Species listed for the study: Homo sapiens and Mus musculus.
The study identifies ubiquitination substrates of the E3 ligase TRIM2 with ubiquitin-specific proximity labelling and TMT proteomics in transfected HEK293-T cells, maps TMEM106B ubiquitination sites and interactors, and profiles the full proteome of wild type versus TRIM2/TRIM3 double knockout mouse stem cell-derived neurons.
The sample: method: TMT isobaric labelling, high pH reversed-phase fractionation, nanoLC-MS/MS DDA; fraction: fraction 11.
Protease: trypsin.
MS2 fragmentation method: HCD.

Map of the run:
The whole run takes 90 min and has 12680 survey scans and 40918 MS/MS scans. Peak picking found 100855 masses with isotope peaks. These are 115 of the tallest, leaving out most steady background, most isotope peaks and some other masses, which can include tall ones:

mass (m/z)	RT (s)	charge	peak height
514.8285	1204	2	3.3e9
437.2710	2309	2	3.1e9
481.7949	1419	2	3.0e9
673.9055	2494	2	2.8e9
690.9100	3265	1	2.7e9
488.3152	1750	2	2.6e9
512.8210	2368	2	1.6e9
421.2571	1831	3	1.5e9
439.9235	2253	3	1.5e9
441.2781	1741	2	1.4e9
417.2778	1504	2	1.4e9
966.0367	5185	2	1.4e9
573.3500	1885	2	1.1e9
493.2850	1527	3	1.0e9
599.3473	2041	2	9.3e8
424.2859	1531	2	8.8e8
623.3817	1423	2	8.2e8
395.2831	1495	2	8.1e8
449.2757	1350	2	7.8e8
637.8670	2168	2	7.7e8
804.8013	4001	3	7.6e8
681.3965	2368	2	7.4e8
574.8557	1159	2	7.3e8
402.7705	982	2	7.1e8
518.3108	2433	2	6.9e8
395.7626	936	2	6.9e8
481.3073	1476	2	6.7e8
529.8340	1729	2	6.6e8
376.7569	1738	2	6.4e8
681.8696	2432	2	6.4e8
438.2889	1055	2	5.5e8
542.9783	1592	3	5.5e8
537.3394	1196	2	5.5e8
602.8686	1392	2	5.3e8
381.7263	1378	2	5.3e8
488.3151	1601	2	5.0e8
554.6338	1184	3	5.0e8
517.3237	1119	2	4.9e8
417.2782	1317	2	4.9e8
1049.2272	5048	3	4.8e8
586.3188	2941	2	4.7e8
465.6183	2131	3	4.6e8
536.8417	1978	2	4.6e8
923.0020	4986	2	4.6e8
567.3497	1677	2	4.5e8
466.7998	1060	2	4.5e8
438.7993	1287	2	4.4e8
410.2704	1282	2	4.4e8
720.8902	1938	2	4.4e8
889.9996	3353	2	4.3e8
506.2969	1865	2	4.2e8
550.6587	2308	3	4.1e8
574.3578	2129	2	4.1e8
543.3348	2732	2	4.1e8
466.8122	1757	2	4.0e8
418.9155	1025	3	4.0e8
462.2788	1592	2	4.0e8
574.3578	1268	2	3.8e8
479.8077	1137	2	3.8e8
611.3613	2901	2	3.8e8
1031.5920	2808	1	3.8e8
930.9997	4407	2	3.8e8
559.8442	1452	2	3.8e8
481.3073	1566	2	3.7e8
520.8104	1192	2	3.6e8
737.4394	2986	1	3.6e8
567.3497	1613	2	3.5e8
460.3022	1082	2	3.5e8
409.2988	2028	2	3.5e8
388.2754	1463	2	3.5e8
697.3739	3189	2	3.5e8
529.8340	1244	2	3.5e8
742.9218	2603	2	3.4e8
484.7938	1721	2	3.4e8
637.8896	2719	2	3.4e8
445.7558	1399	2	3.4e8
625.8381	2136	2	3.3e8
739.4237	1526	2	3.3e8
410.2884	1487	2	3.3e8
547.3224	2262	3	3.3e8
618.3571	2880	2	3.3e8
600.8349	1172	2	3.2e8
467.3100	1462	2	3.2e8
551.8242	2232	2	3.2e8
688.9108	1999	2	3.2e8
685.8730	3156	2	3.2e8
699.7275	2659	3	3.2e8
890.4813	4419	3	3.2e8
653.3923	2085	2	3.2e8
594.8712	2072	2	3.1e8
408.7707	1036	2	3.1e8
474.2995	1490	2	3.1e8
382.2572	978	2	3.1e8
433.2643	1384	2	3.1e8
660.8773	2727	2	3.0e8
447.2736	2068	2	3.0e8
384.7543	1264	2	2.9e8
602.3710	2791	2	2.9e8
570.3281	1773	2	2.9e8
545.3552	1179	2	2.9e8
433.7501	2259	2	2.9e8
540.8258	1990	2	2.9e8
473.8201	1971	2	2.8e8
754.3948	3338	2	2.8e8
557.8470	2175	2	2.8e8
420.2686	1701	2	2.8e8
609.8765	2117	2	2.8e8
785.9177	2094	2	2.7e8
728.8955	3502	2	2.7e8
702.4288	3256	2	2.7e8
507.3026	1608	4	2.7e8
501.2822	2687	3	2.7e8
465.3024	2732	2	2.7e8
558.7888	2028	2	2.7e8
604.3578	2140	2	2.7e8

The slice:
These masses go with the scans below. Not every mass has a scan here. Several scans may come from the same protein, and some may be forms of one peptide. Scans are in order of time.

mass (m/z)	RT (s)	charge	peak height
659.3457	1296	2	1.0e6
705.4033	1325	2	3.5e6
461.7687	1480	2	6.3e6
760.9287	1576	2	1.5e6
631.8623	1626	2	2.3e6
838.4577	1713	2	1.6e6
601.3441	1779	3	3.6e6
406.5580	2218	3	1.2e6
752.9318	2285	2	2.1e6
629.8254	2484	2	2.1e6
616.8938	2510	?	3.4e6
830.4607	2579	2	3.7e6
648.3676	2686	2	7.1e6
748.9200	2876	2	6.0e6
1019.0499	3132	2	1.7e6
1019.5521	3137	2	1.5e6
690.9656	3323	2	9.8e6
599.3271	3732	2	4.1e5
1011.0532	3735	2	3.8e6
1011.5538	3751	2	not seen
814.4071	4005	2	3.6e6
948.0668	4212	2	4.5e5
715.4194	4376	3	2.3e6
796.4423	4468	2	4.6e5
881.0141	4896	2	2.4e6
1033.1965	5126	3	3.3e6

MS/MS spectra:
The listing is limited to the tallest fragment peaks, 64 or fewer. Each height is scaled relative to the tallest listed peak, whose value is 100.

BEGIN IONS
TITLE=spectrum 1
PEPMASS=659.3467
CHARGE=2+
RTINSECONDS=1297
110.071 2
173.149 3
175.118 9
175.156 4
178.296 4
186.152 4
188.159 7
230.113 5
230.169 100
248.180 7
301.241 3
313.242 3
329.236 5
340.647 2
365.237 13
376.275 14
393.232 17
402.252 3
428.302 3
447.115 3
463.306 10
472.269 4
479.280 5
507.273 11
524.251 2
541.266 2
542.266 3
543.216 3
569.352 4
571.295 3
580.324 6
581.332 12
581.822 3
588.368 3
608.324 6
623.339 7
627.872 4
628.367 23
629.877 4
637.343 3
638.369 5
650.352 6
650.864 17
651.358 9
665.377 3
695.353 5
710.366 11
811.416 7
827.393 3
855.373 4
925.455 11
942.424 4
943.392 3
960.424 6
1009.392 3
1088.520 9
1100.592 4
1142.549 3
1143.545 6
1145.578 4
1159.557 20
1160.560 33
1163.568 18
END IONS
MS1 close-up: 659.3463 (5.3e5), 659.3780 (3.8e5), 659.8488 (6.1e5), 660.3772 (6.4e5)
What each peak is: 230.169: whole tag | 393.232: b1 | 376.275: y1 | 365.237: a1 | 507.273: b2 | 710.366: y4 | 925.455: y6 | 463.306: y2 | 623.339: y3 | 811.416: y5 | 608.324: b3 | 580.324: a3 | 695.353: b4 | 479.280: a2 | 942.424: b6 | 855.373: b5 | 827.393: a5
Peptide call: [TMT6plex]-YNTSC[Carbamidomethyl]SK[TMT6plex]
Reliability: high, 99%
Alternative assignments: none found
From: Zinc finger protein 280D (Znf280d, Q68FE8)

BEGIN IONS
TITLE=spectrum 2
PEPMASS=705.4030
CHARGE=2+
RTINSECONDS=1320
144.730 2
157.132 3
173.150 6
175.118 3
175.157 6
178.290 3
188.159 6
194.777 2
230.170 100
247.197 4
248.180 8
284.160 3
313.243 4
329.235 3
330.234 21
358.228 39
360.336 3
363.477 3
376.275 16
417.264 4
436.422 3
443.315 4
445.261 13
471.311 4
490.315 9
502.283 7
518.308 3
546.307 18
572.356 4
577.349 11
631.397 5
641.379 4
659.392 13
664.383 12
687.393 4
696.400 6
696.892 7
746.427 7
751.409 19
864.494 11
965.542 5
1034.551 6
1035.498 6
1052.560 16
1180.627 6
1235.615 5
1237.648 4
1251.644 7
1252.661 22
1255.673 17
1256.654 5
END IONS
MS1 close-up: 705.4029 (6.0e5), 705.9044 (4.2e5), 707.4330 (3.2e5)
What each peak is: 230.170: whole tag | 358.228: b1 | 330.234: a1 | 751.409: y5 | 546.307: b3 | 1052.560: y8 | 376.275: y1 | 445.261: b2 | 659.392: b4 | 664.383: y4 | 864.494: y6 | 577.349: y3 | 490.315: y2 | 746.427: b5 | 696.892: prec-NH3++ | 696.400: prec-H2O++ | 965.542: y7 | 631.397: a4 | 641.379: b4-H2O | 417.264: a2 | 518.308: a3
Peptide call: [TMT6plex]-QSTLSSSNK[TMT6plex]
Reliability: high, 99%
Alternative assignments: none found
From: Zinc finger protein 280D (Znf280d, Q68FE8)

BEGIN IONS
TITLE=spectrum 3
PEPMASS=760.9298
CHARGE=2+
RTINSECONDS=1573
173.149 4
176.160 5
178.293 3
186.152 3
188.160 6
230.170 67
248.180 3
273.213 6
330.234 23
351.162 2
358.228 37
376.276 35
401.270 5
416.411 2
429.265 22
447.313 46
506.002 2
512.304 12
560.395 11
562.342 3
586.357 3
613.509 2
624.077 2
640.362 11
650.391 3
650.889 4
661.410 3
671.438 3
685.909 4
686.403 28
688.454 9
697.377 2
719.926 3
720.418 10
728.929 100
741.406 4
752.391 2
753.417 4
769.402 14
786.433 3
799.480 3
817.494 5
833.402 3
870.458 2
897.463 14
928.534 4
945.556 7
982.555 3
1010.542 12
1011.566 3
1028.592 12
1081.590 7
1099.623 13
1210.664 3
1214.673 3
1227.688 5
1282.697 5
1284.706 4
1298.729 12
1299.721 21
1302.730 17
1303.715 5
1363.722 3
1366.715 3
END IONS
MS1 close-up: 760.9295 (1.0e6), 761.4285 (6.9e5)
What each peak is: 728.929: prec-CH4SO++ | 230.170: whole tag | 447.313: y2 | 358.228: b1 | 376.276: y1 | 330.234: a1 | 429.265: b2 | 769.402: b5-CH4SO | 897.463: b6-CH4SO | 1099.623: y8-CH4SO | 1028.592: y7-CH4SO | 512.304: b3-CH4SO | 1010.542: b7-CH4SO | 640.362: b4-CH4SO | 560.395: y3 | 688.454: y4 | 945.556: y6 | 401.270: a2 | 817.494: y5 | 928.534: y6-NH3 | 833.402: b5 | 799.480: y5-H2O
Peptide call: [TMT6plex]-QAM[Oxidation]QEQLAK[TMT6plex]
Reliability: high, 99%
Alternative assignments: none found
From: U3 small nucleolar RNA-associated protein 14 homolog A (Utp14a, Q640M1) (or a close relative)

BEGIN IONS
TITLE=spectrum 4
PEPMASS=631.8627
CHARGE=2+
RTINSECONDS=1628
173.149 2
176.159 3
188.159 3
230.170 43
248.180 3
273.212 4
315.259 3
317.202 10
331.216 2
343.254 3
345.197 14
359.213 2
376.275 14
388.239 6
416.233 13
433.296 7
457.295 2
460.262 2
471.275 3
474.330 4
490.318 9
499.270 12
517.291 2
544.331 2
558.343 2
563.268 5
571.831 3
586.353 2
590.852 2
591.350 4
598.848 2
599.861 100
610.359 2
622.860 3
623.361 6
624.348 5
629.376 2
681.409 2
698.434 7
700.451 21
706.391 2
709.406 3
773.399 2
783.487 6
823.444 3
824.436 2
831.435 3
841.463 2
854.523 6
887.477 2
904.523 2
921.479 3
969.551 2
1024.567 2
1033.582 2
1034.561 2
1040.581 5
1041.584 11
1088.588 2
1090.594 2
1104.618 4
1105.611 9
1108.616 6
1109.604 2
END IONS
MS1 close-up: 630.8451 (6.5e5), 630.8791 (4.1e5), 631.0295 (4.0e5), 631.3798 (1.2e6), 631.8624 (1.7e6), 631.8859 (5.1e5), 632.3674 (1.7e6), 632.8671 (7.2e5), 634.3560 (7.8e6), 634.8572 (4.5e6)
What each peak is: 599.861: prec-CH4SO++ | 230.170: whole tag | 700.451: y4 | 345.197: b1 | 376.275: y1 | 416.233: b2 | 499.270: b3-CH4SO | 317.202: a1 | 490.318: y2 | 388.239: a2 | 783.487: y5-CH4SO | 854.523: y6-CH4SO | 563.268: b3 | 709.406: b5-CH4SO | 622.860: prec-H2O++ | 823.444: b6-CH4SO | 773.399: b5
Peptide call: [TMT6plex]-DAM[Oxidation]PINK[TMT6plex]
Reliability: fairly high, 95%
Alternative assignments: none found
From: ATP-dependent zinc metalloprotease YME1L1 (Yme1l1, O88967)

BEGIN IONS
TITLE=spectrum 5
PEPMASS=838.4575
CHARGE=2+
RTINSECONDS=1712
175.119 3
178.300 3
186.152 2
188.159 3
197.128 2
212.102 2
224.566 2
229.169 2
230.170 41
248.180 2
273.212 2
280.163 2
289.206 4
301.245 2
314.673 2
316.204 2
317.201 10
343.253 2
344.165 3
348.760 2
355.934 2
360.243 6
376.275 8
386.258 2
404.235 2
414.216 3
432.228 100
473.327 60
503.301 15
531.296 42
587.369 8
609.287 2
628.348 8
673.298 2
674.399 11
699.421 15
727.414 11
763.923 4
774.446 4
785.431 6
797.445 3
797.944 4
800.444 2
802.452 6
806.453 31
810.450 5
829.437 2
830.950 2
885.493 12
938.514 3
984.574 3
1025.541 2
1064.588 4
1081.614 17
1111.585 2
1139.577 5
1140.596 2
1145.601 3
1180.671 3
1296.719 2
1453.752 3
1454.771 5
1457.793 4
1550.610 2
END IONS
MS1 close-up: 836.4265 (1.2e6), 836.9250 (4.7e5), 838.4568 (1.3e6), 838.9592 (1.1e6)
What each peak is: 432.228: b2 | 473.327: y2 | 531.296: b3 | 230.170: whole tag | 806.453: prec-CH4SO++ | 1081.614: y8-CH4SO | 503.301: a3 | 699.421: a5 | 885.493: y6-CH4SO | 727.414: b5 | 674.399: y4 | 317.201: b1 | 376.275: y1 | 587.369: y3 | 628.348: b4 | 802.452: y5 | 785.431: y5-NH3 | 810.450: b6-CH4SO | 289.206: a1 | 344.165: internal PVM[Oxidation] | 938.514: b7-CH4SO | 414.216: b2-H2O | 1025.541: b8-CH4SO | 404.235: a2 | 212.102: internal NP | 673.298: internal PVM[Oxidation]QSN | 197.128: internal VP
Peptide call: [TMT6plex]-SDVPVM[Oxidation]QSNPK[TMT6plex]
Reliability: high, 99%
Alternative assignments: none found
From: U3 small nucleolar RNA-associated protein 14 homolog A (Utp14a, Q640M1)

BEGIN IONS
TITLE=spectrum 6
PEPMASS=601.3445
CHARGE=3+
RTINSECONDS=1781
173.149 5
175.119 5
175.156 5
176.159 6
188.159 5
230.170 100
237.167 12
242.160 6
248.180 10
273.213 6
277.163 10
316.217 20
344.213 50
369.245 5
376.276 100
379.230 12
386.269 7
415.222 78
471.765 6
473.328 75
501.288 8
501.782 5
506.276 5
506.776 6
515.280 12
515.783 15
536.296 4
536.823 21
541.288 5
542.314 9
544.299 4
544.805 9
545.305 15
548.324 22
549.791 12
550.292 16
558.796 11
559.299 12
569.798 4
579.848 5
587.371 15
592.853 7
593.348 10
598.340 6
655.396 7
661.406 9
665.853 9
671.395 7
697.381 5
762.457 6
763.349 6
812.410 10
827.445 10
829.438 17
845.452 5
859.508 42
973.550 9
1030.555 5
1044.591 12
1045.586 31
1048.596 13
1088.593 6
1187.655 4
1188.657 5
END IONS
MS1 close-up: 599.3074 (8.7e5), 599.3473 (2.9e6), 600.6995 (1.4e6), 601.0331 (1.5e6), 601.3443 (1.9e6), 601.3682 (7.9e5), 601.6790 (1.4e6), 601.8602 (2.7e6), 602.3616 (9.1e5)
What each peak is: 230.170: whole tag | 376.276: y1 | 415.222: b6++ | 473.328: y2 | 829.438: b6 | 550.292: b9-H2O++ isotope | 587.371: y3 | 515.783: b8++ isotope | 559.299: b9++ isotope | 237.167: y2++ | 549.791: b9-H2O++ | 515.280: b8++ | 558.796: b9++ | 812.410: b6-NH3 | 386.269: b1 | 471.765: b7++ | 506.776: b8-H2O++ isotope | 697.381: b5-NH3 | 506.276: b8-H2O++ | 536.296: y8-NH3++
Peptide call: [TMT6plex]-RPSGSDISSVNPK[TMT6plex]
Reliability: high, 99%
Alternative assignments: none found
From: Zinc finger protein 280D (Znf280d, Q68FE8)

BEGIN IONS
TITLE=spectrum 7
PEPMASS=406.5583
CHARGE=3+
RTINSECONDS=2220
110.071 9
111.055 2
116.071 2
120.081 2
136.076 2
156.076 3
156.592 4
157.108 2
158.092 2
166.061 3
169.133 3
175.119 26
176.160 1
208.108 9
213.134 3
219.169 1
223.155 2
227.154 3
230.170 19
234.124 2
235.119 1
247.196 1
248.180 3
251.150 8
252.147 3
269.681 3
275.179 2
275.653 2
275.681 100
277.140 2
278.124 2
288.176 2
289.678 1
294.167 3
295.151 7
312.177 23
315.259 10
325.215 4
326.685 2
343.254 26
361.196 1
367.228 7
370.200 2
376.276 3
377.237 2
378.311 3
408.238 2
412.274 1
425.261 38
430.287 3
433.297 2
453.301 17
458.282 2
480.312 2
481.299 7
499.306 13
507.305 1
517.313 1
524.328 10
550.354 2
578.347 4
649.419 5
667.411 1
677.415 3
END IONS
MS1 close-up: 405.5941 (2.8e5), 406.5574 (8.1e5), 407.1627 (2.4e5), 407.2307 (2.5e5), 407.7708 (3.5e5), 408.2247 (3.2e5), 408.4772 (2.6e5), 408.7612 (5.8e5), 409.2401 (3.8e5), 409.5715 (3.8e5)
What each peak is: -
Peptide call: no reliable match

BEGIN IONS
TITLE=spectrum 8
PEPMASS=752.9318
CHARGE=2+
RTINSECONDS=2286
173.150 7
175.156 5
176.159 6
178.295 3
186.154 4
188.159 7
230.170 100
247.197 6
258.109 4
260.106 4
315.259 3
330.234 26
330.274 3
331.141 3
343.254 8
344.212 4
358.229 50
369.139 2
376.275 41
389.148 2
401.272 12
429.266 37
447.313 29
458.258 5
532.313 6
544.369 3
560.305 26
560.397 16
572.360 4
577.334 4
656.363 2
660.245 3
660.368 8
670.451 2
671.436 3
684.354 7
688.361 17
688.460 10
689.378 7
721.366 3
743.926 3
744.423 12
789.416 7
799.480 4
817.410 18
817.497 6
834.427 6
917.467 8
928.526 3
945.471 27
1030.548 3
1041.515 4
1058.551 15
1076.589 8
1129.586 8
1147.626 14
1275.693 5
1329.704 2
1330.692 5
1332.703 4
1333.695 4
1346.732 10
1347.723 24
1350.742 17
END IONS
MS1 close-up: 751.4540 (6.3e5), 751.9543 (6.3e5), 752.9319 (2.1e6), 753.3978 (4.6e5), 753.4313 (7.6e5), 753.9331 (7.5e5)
Against scan 3, this peptide measures about 16.00 Da lighter. Recurring here: that scan's b1, b2, y1, y2, y3, y4 and y5. Moved by the same mass: scan 3's b5 to 817.410.
What each peak is: 230.170: whole tag | 358.229: b1 | 376.275: y1 | 429.266: b2 | 447.313: y2 | 945.471: b6 | 560.305: b3 | 330.234: a1 | 817.410: b5 | 688.361: b4 | 560.397: y3 | 1058.551: b7 | 1147.626: y8 | 744.423: prec-NH3++ | 401.272: a2 | 688.460: y4 | 660.368: a4 | 917.467: a6 | 1129.586: b8 | 1076.589: y7 | 789.416: a5 | 532.313: a3 | 817.497: y5 | 258.109: internal QE | 1041.515: b7-NH3 | 799.480: y5-H2O | 260.106: internal MQ | 743.926: prec-H2O++ | 331.141: internal AMQ | 1030.548: a7 | 928.526: y6-NH3 | 389.148: internal MQE
Peptide call: [TMT6plex]-QAMQEQLAK[TMT6plex]
Reliability: high, 99%
Alternative assignments: none found
From: U3 small nucleolar RNA-associated protein 14 homolog A (Utp14a, Q640M1) (or a close relative)

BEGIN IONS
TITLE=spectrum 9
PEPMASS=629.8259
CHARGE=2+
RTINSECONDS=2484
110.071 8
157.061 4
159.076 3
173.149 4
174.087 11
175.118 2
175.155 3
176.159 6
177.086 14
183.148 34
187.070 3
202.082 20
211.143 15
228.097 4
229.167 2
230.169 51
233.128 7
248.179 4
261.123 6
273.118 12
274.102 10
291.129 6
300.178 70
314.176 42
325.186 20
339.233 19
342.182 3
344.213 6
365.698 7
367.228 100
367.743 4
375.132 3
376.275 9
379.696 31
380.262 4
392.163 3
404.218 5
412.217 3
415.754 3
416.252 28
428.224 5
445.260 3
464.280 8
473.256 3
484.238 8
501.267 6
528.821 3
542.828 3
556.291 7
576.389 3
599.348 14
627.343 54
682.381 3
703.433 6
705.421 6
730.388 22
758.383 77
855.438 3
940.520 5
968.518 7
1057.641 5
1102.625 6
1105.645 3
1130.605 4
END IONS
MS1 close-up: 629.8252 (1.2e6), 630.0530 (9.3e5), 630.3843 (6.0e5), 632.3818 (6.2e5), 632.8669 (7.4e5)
What each peak is: 367.228: b1 | 758.383: b4 | 627.343: b3 | 230.169: whole tag | 183.148: internal PI-CO | 379.696: b4++ | 730.388: a4 | 325.186: internal PIN | 202.082: internal NS | 339.233: a1 | 211.143: internal PI | 599.348: a3 | 177.086: y2 | 273.118: y3-H2O | 174.087: internal NS-CO | 274.102: y3-NH3 | 110.071: imm H | 484.238: y5-NH3 | 464.280: b2 | 233.128: internal PY-CO | 968.518: b6 | 291.129: y3 | 261.123: internal PY | 501.267: y5 | 940.520: a6 | 428.224: b5++ | 159.076: y2-H2O | 392.163: internal PYM | 342.182: internal MPI | 412.217: internal PINS | 855.438: b5
Peptide call: [TMT6plex]-HPYMPINSA
Reliability: high, 99%
Alternative assignments: none found
From: Metastasis-associated protein MTA1 (Mta1, Q8K4B0)

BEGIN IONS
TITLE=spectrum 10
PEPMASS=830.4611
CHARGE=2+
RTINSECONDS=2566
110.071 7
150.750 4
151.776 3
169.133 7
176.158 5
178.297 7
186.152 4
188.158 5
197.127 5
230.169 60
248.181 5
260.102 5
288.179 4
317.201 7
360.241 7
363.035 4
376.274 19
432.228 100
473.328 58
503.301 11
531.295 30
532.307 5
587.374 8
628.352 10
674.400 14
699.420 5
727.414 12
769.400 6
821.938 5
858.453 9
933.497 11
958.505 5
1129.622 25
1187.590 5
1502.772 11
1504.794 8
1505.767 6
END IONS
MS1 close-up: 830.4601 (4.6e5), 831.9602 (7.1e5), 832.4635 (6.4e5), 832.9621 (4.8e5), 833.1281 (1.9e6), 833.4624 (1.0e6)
Against scan 5, this peptide measures about 15.99 Da lighter. Shared peaks include that scan's b2, b3, b4, b5, y1, y2, y3 and y4.
What each peak is: 432.228: b2 | 230.169: whole tag | 473.328: y2 | 531.295: b3 | 1129.622: y8 | 376.274: y1 | 674.400: y4 | 727.414: b5 | 503.301: a3 | 933.497: y6 | 628.352: b4 | 858.453: b6 | 587.374: y3 | 169.133: internal VP-CO | 317.201: b1 | 1187.590: b9 | 821.938: prec-NH3++ | 197.127: internal VP | 699.420: a5
Peptide call: [TMT6plex]-SDVPVMQSNPK[TMT6plex]
Reliability: high, 99%
Alternative assignments: none found
From: U3 small nucleolar RNA-associated protein 14 homolog A (Utp14a, Q640M1)

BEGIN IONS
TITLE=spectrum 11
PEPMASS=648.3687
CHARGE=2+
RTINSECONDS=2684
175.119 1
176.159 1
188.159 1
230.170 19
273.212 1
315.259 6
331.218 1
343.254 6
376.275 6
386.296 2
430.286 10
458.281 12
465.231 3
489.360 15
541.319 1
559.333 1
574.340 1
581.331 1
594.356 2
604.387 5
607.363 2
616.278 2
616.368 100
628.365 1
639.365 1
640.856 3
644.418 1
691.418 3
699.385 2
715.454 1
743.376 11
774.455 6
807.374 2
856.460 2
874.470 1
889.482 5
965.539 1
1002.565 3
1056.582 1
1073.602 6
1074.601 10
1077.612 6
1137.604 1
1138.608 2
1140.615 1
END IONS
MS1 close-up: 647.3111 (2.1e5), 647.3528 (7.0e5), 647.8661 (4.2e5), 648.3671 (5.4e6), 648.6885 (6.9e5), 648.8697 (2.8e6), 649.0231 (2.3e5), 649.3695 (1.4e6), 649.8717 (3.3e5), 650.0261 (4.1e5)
What each peak is: 616.368: prec-CH4SO++ | 230.170: whole tag | 489.360: y2 | 458.281: b2 | 743.376: b5-CH4SO | 430.286: a2 | 774.455: y5-CH4SO | 315.259: a1 | 376.275: y1 | 343.254: b1 | 889.482: y6-CH4SO | 604.387: y3 | 691.418: y4 | 856.460: b6-CH4SO | 807.374: b5 | 639.365: prec-H2O++ | 541.319: b3-CH4SO
Peptide call: [TMT6plex]-LDM[Oxidation]SDLK[TMT6plex]
Reliability: high, 99%
Alternative assignments: none found
From: Stearoyl-CoA desaturase 2 (Scd2, P13011) (or a close relative)

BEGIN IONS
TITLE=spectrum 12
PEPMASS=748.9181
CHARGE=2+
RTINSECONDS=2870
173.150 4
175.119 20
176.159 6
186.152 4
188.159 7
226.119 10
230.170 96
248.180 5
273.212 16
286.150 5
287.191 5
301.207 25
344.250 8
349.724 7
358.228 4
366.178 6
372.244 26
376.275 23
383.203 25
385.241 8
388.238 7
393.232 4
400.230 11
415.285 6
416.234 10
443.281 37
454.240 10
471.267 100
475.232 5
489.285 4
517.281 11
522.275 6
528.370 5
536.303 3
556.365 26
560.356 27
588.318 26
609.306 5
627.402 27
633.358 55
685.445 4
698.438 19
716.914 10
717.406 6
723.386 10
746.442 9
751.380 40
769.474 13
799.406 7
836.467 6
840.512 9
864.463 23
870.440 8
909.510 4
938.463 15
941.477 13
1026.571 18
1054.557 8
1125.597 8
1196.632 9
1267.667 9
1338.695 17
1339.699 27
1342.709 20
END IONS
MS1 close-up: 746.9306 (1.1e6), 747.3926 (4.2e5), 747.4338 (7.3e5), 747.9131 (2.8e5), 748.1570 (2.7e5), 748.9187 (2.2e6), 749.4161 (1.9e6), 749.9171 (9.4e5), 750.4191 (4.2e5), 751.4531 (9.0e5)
What each peak is: 471.267: y4 | 230.170: whole tag | 443.281: b3 | 627.402: b5 | 372.244: b2 | 556.365: b4 | 301.207: b1 | 383.203: y3-NH3 | 175.119: y1 | 698.438: b6 | 1026.571: b10 | 273.212: a1 | 941.477: y10 | 769.474: b7 | 400.230: y3 | 454.240: y4-NH3 | 226.119: internal PQ | 1196.632: y13 | 840.512: b8 | 1054.557: y11 | 870.440: y9 | 1125.597: y12 | 344.250: a2 | 799.406: y8 | 415.285: a3 | 286.150: y2-NH3 | 528.370: a4
Peptide call: [TMT6plex]-AAALAAAAADAPQR
Reliability: fairly high, 90%
Alternative assignments: none found
From: NEDD4 family-interacting protein 2 (Ndfip2, Q91ZP6)

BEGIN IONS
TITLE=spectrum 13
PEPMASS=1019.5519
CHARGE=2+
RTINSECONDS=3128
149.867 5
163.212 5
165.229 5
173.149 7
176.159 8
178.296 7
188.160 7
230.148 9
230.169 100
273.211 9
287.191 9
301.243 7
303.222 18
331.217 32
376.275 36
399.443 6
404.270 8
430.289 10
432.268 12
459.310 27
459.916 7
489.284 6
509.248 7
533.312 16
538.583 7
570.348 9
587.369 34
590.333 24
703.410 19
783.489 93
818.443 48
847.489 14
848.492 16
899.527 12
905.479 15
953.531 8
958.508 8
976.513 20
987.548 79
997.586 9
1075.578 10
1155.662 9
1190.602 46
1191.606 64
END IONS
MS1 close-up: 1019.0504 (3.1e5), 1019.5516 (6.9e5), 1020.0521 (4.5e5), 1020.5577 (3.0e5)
What each peak is: 230.169: whole tag | 783.489: y5-CH4SO | 1191.606: b10 isotope | 818.443: b6 | 1190.602: b10 | 376.275: y1 | 587.369: y3-CH4SO | 331.217: b1 | 459.310: y2-CH4SO | 590.333: b4 | 976.513: b8 | 703.410: b5 | 303.222: a1 | 848.492: y5 isotope | 533.312: b3 | 905.479: b7 | 847.489: y5 | 432.268: b2 | 1075.578: b9 | 997.586: y7-CH4SO | 1155.662: y9-CH4SO | 404.270: a2 | 958.508: b8-H2O
Peptide call: [TMT6plex]-TTTGLDSAVDPVQM[Oxidation]K[TMT6plex] at M+1
Reliability: fairly high, 95%
Alternative assignments: none found
From: ATP-dependent zinc metalloprotease YME1L1 (Yme1l1, O88967)

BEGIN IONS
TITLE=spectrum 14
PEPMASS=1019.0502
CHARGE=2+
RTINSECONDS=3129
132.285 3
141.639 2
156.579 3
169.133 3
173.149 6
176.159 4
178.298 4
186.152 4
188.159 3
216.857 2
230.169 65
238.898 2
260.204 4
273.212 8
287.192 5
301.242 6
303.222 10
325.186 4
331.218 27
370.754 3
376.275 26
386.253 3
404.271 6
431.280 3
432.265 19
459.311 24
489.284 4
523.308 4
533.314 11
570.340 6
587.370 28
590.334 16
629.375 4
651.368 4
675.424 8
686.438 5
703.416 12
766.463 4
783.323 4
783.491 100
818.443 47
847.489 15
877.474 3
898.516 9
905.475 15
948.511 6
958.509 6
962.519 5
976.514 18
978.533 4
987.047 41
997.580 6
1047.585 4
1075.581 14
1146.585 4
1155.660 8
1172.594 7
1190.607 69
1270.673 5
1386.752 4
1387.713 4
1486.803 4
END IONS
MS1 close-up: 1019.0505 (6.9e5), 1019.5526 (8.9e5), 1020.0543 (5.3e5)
What each peak is: 783.491: y5-CH4SO | 1190.607: b10 | 230.169: whole tag | 818.443: b6 | 987.047: prec-CH4SO++ | 587.370: y3-CH4SO | 331.218: b1 | 376.275: y1 | 459.311: y2-CH4SO | 432.265: b2 | 976.514: b8 | 590.334: b4 | 847.489: y5 | 905.475: b7 | 1075.581: b9 | 703.416: b5 | 533.314: b3 | 303.222: a1 | 898.516: y6-CH4SO | 675.424: a5 | 1155.660: y9-CH4SO | 1172.594: b10-H2O | 948.511: a8 | 404.271: a2 | 997.580: y7-CH4SO | 958.509: b8-H2O | 686.438: y4-CH4SO | 1270.673: y10-CH4SO | 962.519: y6 | 325.186: internal PVQ | 523.308: y2 | 651.368: y3 | 1047.585: a9
Peptide call: [TMT6plex]-TTTGLDSAVDPVQM[Oxidation]K[TMT6plex]
Reliability: high, 99%
Alternative assignments: none found
From: ATP-dependent zinc metalloprotease YME1L1 (Yme1l1, O88967)

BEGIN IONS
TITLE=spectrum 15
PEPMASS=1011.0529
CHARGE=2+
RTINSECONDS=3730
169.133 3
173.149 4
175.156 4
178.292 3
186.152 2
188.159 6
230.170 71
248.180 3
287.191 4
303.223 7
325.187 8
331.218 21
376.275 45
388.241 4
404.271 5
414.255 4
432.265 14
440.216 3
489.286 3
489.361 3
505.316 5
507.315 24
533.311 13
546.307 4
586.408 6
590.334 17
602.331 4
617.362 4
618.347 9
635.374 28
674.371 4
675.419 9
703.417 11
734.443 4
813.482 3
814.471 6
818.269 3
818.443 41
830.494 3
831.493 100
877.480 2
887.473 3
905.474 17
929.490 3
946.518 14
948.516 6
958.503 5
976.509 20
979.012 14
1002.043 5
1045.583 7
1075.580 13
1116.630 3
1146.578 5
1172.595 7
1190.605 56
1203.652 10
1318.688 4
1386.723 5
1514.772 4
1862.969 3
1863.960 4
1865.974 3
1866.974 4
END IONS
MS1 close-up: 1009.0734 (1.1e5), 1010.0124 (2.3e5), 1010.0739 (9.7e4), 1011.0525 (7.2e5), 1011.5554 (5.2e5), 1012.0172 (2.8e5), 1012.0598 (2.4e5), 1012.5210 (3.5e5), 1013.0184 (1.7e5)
Against scan 14, this peptide measures about 15.99 Da lighter. The peaks in common include scan 14's b4, b5, b6, b7, b8, b9, b10 and y1. Shifted by that mass: that scan's y2 to 507.315, y3 to 635.374, y5 to 831.493, y6 to 946.518.
What each peak is: 831.493: y5 | 230.170: whole tag | 1190.605: b10 | 376.275: y1 | 818.443: b6 | 635.374: y3 | 507.315: y2 | 331.218: b1 | 976.509: b8 | 590.334: b4 | 905.474: b7 | 946.518: y6 | 432.265: b2 | 533.311: b3 | 1075.580: b9 | 703.417: b5 | 1203.652: y9 | 675.419: a5 | 618.347: y3-NH3 | 325.187: internal PVQ | 303.223: a1 | 1045.583: y7 | 1172.595: b10-H2O | 948.516: a8 | 814.471: y5-NH3 | 1386.723: b12 | 958.503: b8-H2O | 1002.043: prec-H2O++ | 404.271: a2 | 505.316: a3 | 734.443: y4 | 414.255: b2-H2O | 617.362: y3-H2O | 1318.688: y10 | 602.331: y9++ | 1514.772: b13 | 887.473: b7-H2O | 929.490: y6-NH3 | 1116.630: y8 | 440.216: internal DPVQ | 877.480: a7
Peptide call: [TMT6plex]-TTTGLDSAVDPVQMK[TMT6plex]
Reliability: high, 99%
Alternative assignments: none found
From: ATP-dependent zinc metalloprotease YME1L1 (Yme1l1, O88967)

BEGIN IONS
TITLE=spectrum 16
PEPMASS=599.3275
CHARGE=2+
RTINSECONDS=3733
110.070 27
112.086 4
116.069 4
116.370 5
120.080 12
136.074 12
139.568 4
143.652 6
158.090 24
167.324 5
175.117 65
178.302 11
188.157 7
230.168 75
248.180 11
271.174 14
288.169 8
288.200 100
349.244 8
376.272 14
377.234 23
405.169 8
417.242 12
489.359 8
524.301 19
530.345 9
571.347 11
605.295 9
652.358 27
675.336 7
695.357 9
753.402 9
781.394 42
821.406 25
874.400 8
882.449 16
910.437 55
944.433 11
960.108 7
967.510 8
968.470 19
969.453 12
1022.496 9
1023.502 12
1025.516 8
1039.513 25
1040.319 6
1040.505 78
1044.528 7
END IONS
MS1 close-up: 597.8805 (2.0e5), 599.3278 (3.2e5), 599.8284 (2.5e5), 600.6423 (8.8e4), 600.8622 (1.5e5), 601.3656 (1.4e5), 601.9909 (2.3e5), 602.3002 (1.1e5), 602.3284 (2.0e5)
What each peak is: 288.200: y2 | 230.168: whole tag | 175.117: y1 | 910.437: b5 | 781.394: b4 | 652.358: b3 | 821.406: y6 | 158.090: y1-NH3 | 377.234: b1 | 524.301: b2 | 882.449: a5 | 271.174: y2-NH3 | 120.080: imm F | 417.242: y3 | 753.402: a4 | 405.169: internal FQE | 112.086: imm R-NH3
Peptide call: [TMT6plex]-FFQEELR
Reliability: high, 99%
Alternative assignments: none found
From: Zinc finger protein 941 (Zfp941, Q3URY5)

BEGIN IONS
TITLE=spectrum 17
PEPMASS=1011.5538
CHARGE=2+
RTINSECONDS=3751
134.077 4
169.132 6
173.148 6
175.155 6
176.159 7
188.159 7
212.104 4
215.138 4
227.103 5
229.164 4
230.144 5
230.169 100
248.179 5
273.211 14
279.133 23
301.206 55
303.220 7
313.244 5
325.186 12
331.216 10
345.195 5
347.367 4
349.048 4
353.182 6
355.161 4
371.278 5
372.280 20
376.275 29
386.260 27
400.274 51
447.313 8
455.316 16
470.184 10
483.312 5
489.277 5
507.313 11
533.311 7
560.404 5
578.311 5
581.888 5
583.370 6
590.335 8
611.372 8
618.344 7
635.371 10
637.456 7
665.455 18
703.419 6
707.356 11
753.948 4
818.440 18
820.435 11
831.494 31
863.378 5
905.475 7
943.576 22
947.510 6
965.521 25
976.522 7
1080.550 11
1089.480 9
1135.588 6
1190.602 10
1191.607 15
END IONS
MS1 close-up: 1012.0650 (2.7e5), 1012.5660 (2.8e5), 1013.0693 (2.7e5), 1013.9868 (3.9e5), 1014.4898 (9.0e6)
What each peak is: 230.169: whole tag | 831.494: y5 | 376.275: y1 | 818.440: b6 | 1191.607: b10 isotope | 325.186: internal PVQ | 507.313: y2 | 1190.602: b10 | 331.216: b1 | 635.371: y3 | 590.335: b4 | 905.475: b7 | 976.522: b8 | 533.311: b3 | 618.344: y3-NH3 | 303.220: a1 | 703.419: b5
Peptide call: [TMT6plex]-TTTGLDSAVDPVQMK[TMT6plex] at M+1
Reliability: high, 99%
Alternative assignments: none found
From: ATP-dependent zinc metalloprotease YME1L1 (Yme1l1, O88967)

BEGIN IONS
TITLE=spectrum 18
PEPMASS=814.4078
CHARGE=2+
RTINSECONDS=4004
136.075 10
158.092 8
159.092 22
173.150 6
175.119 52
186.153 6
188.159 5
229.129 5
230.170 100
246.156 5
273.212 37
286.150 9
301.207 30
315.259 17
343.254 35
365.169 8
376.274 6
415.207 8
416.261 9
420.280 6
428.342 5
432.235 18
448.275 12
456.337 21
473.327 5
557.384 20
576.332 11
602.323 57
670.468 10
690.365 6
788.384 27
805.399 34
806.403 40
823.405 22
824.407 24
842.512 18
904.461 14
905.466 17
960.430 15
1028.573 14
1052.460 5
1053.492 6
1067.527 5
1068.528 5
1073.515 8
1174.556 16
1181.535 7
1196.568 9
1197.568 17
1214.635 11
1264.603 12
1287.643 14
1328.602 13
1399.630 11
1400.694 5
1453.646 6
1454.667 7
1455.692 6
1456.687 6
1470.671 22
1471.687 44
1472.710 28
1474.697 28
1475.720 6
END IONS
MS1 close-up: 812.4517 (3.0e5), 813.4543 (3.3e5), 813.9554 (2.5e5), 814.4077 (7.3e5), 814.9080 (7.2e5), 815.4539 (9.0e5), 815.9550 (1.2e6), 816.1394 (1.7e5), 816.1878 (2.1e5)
What each peak is: 230.170: whole tag | 175.119: y1 | 273.212: a1 | 805.399: b5 | 301.207: b1 | 788.384: b5-NH3 | 159.092: imm W | 823.405: y6 | 432.235: y3 | 904.461: b6 | 448.275: b2 | 576.332: b3 | 136.075: imm Y | 1196.568: b8 | 158.092: y1-NH3 | 415.207: y3-NH3 | 420.280: a2 | 690.365: b4 | 1068.528: b7 isotope | 246.156: y2 | 1052.460: y8 | 1067.527: b7 | 229.129: y2-NH3
Peptide call: [TMT6plex]-AFQNDVYEWAR
Reliability: high, 99%
Alternative assignments: none found
From: Stearoyl-CoA desaturase 2 (Scd2, P13011) (or a close relative)

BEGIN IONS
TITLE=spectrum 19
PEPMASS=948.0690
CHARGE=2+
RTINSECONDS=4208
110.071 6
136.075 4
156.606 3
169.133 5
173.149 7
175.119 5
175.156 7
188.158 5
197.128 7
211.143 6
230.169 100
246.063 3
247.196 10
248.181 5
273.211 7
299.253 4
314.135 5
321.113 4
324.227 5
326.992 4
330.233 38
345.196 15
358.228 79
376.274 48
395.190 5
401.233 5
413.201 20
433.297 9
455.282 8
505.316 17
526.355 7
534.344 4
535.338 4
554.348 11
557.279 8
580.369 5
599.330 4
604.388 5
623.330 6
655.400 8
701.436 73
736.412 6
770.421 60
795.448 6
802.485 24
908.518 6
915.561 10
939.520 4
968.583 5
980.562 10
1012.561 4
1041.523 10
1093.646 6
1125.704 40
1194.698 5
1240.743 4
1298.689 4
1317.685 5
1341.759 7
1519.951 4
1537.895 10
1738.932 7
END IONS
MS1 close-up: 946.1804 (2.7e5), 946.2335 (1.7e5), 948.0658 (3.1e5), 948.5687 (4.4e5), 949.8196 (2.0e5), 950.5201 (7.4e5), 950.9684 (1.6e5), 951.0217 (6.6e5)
What each peak is: 230.169: whole tag | 358.228: b1 | 701.436: y4 | 770.421: b5 | 376.274: y1 | 1125.704: y8 | 330.233: a1 | 802.485: y5 | 413.201: internal PVTD | 505.316: y2 | 554.348: b3 | 980.562: b7 | 915.561: y6 | 1537.895: y12 | 455.282: b2 | 655.400: b4 | 526.355: a3 | 197.128: internal PV | 1341.759: y10 | 1093.646: b8 | 211.143: internal PL | 324.227: internal PLL | 314.135: internal TDP | 604.388: y3 | 1194.698: b9 | 169.133: internal PV-CO | 1240.743: y9
Peptide call: [TMT6plex]-QPVTDPLLTPVEK[TMT6plex]
Reliability: high, 99%
Alternative assignments: none found
From: U3 small nucleolar RNA-associated protein 14 homolog A (Utp14a, Q640M1)

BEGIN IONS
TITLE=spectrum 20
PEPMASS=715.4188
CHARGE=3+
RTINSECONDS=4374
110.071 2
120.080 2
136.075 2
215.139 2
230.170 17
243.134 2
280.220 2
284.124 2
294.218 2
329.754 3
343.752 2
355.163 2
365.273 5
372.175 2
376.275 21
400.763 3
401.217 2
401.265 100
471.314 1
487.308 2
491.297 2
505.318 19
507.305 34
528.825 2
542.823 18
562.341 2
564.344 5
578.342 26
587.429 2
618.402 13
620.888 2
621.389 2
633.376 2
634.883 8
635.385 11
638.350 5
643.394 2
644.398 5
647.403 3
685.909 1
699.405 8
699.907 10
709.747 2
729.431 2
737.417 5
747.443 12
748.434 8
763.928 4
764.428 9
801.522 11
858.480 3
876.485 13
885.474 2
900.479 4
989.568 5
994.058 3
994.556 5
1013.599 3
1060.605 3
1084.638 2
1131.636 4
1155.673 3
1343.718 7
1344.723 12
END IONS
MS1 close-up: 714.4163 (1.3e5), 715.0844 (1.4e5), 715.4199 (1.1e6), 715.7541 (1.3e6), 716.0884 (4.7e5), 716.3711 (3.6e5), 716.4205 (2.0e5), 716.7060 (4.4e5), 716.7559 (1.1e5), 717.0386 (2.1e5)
What each peak is: 401.265: b3++ | 507.305: b5++ | 578.342: b7++ | 376.275: y1 | 505.318: y2 | 542.823: b6++ | 230.170: whole tag | 618.402: y3 | 876.485: y5 | 747.443: y4 | 801.522: b3 | 635.385: b8++ isotope | 699.907: b9++ isotope | 634.883: b8++ | 699.405: b9++ | 1343.718: y10 | 989.568: y6 | 763.928: b10++ | 1131.636: y8 | 858.480: y5-H2O | 1155.673: b7 | 1013.599: b5 | 1060.605: y7 | 294.218: b1++ | 243.134: internal LE | 587.429: b1 | 729.431: y4-H2O | 343.752: b2++ | 215.139: internal LE-CO | 355.163: internal PDAA | 487.308: y2-H2O | 284.124: internal PDA | 709.747: prec-NH3+++ | 1084.638: b6 | 372.175: internal LEE
Peptide call: [TMT6plex]-K[TMT6plex]VDPDAALEELEK[TMT6plex]
Reliability: high, 99%
Alternative assignments: none found
From: U3 small nucleolar RNA-associated protein 14 homolog A (Utp14a, Q640M1)
Probably co-isolated: [TMT6plex]-GFGFVYFQSHDAADK[TMT6plex] (3+, m/z 716.37): 562.341: y3 | 633.376: y4 | 638.350: b4 | 737.417: b5 | 900.479: b6

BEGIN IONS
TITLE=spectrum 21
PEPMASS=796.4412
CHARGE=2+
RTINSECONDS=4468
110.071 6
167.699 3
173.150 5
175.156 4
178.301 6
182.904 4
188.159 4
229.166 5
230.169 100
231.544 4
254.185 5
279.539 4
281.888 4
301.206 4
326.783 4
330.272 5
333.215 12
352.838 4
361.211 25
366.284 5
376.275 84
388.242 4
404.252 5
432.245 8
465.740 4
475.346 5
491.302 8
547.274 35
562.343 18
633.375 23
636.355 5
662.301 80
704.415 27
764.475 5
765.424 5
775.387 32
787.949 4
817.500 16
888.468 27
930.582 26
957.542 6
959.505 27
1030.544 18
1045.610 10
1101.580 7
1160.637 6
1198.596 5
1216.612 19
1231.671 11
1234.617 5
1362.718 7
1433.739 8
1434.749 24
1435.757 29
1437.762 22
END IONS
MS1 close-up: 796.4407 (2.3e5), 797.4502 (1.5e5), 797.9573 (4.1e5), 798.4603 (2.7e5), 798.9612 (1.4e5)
What each peak is: 230.169: whole tag | 376.275: y1 | 662.301: b4 | 547.274: b3 | 775.387: b5 | 888.468: b6 | 959.505: b7 | 704.415: y5 | 930.582: y7 | 361.211: b1 | 633.375: y4 | 1216.612: b10 | 562.343: y3 | 1030.544: b8 | 817.500: y6 | 333.215: a1 | 1231.671: y10 | 1045.610: y8 | 491.302: y2 | 432.245: b2 | 1101.580: b9 | 1160.637: y9 | 404.252: a2 | 1198.596: b10-H2O
Peptide call: [TMT6plex]-MADDLLAAADK[TMT6plex]
Reliability: high, 99%
Alternative assignments: none found
From: Speckle-type POZ protein (Spop, Q6ZWS8)

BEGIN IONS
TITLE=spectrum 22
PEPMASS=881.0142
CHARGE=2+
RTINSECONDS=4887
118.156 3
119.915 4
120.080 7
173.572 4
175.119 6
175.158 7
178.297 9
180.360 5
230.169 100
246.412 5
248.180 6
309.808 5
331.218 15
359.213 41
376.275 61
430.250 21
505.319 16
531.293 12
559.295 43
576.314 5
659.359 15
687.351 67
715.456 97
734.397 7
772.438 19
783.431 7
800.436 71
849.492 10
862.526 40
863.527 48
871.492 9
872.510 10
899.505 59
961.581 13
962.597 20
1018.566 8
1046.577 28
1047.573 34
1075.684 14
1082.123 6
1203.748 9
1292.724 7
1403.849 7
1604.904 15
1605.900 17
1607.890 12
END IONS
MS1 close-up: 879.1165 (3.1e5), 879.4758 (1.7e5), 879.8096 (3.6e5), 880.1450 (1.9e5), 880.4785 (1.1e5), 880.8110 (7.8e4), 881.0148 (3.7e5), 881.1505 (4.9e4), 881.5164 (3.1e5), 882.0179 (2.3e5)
What each peak is: 230.169: whole tag | 715.456: y4 | 800.436: b5 | 687.351: b4 | 376.275: y1 | 899.505: b6 | 559.295: b3 | 359.213: b1 | 862.526: y5 | 1047.573: b7 isotope | 1046.577: b7 | 430.250: b2 | 772.438: a5 | 505.319: y2 | 331.218: a1 | 659.359: a4 | 531.293: a3 | 872.510: prec-NH3++ | 120.080: imm F
Peptide call: [TMT6plex]-EAEQLVFPLEK[TMT6plex]
Reliability: high, 99%
Alternative assignments: none found
From: U3 small nucleolar RNA-associated protein 14 homolog A (Utp14a, Q640M1)

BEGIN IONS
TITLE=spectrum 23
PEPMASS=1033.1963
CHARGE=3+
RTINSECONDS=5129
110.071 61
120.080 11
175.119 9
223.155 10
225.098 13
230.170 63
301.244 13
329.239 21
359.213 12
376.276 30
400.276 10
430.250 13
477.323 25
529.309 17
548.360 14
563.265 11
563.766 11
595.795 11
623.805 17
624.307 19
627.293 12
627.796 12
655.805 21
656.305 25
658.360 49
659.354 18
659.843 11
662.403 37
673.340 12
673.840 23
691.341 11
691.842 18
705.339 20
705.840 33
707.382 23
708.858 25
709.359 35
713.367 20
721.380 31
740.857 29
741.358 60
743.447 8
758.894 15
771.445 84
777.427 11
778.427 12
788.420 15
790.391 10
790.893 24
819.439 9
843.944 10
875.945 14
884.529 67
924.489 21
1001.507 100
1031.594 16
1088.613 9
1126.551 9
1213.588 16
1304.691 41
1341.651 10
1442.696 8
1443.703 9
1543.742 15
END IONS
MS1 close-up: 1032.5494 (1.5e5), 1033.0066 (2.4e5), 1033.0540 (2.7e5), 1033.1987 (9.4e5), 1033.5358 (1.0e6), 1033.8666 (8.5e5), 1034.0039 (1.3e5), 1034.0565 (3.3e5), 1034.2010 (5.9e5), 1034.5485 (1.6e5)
What each peak is: 771.445: b5 | 884.529: b6 | 230.170: whole tag | 110.071: imm H | 658.360: b4 | 1304.691: b10 | 662.403: y4 | 721.380: b11++ | 376.276: y1 | 477.323: y2 | 329.239: b1 | 1213.588: y9 | 1031.594: b7 | 1543.742: y13 | 548.360: y3 | 301.244: a1 | 777.427: y5 | 120.080: imm F | 1341.651: y11 | 400.276: b2 | 1126.551: y8 | 1443.703: y12 isotope | 819.439: b13-H2O++ | 1088.613: b8 | 1442.696: y12 | 743.447: a5
Peptide call: [TMT6plex]-VAEELIFGTDHITTGASSDFDNATK[TMT6plex]
Reliability: high, 99%
Alternative assignments: none found
From: ATP-dependent zinc metalloprotease YME1L1 (Yme1l1, O88967)

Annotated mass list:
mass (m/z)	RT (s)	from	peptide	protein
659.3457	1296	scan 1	[TMT6plex]-YNTSC[Carbamidomethyl]SK[TMT6plex]	Znf280d
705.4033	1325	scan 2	[TMT6plex]-QSTLSSSNK[TMT6plex]	Znf280d
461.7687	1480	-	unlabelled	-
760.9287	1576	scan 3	[TMT6plex]-QAM[Oxidation]QEQLAK[TMT6plex]	Utp14a (or a close relative)
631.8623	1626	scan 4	[TMT6plex]-DAM[Oxidation]PINK[TMT6plex]	Yme1l1
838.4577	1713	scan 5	[TMT6plex]-SDVPVM[Oxidation]QSNPK[TMT6plex]	Utp14a
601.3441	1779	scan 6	[TMT6plex]-RPSGSDISSVNPK[TMT6plex]	Znf280d
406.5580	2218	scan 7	unlabelled	-
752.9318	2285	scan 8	[TMT6plex]-QAMQEQLAK[TMT6plex]	Utp14a (or a close relative)
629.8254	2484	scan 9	[TMT6plex]-HPYMPINSA	Mta1
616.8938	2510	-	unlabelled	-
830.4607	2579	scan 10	[TMT6plex]-SDVPVMQSNPK[TMT6plex]	Utp14a
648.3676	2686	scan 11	[TMT6plex]-LDM[Oxidation]SDLK[TMT6plex]	Scd2 (or a close relative)
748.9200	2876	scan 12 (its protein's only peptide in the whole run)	[TMT6plex]-AAALAAAAADAPQR	Ndfip2 (rests on one peptide)
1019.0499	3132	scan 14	[TMT6plex]-TTTGLDSAVDPVQM[Oxidation]K[TMT6plex]	Yme1l1
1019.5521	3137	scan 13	[TMT6plex]-TTTGLDSAVDPVQM[Oxidation]K[TMT6plex] at M+1	Yme1l1
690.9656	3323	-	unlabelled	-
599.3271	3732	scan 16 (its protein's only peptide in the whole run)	[TMT6plex]-FFQEELR	Zfp941 (rests on one peptide)
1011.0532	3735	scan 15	[TMT6plex]-TTTGLDSAVDPVQMK[TMT6plex]	Yme1l1
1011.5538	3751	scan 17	[TMT6plex]-TTTGLDSAVDPVQMK[TMT6plex] at M+1	Yme1l1
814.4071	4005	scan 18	[TMT6plex]-AFQNDVYEWAR	Scd2 (or a close relative)
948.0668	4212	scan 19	[TMT6plex]-QPVTDPLLTPVEK[TMT6plex]	Utp14a
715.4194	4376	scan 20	[TMT6plex]-K[TMT6plex]VDPDAALEELEK[TMT6plex]	Utp14a
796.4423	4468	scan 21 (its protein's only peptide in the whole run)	[TMT6plex]-MADDLLAAADK[TMT6plex]	Spop (rests on one peptide)
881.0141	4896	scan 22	[TMT6plex]-EAEQLVFPLEK[TMT6plex]	Utp14a
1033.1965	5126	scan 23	[TMT6plex]-VAEELIFGTDHITTGASSDFDNATK[TMT6plex]	Yme1l1

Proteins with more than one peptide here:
- Scans 1, 2 and 6: 3 peptides of Zinc finger protein 280D (Znf280d, Q68FE8). These scans cover residues 189-201, 610-618 and 663-669 of its 974 residues.
- Scans 3, 5, 8, 10, 19, 20 and 22: 5 peptides of U3 small nucleolar RNA-associated protein 14 homolog A (Utp14a, Q640M1). These scans cover residues 153-163, 197-209, 273-285, 321-329 and 742-752 of its 767 residues. 1 of the peptides could also come from a close relative.
- Scans 4, 13, 14, 15, 17 and 23: 3 peptides of ATP-dependent zinc metalloprotease YME1L1 (Yme1l1, O88967). These scans cover residues 262-276, 554-560 and 601-625 of its 715 residues.
- Scans 11 and 18: 2 peptides of Stearoyl-CoA desaturase 2 (Scd2, P13011). These scans cover residues 144-154 and 199-205 of its 358 residues. Each could also come from a close relative.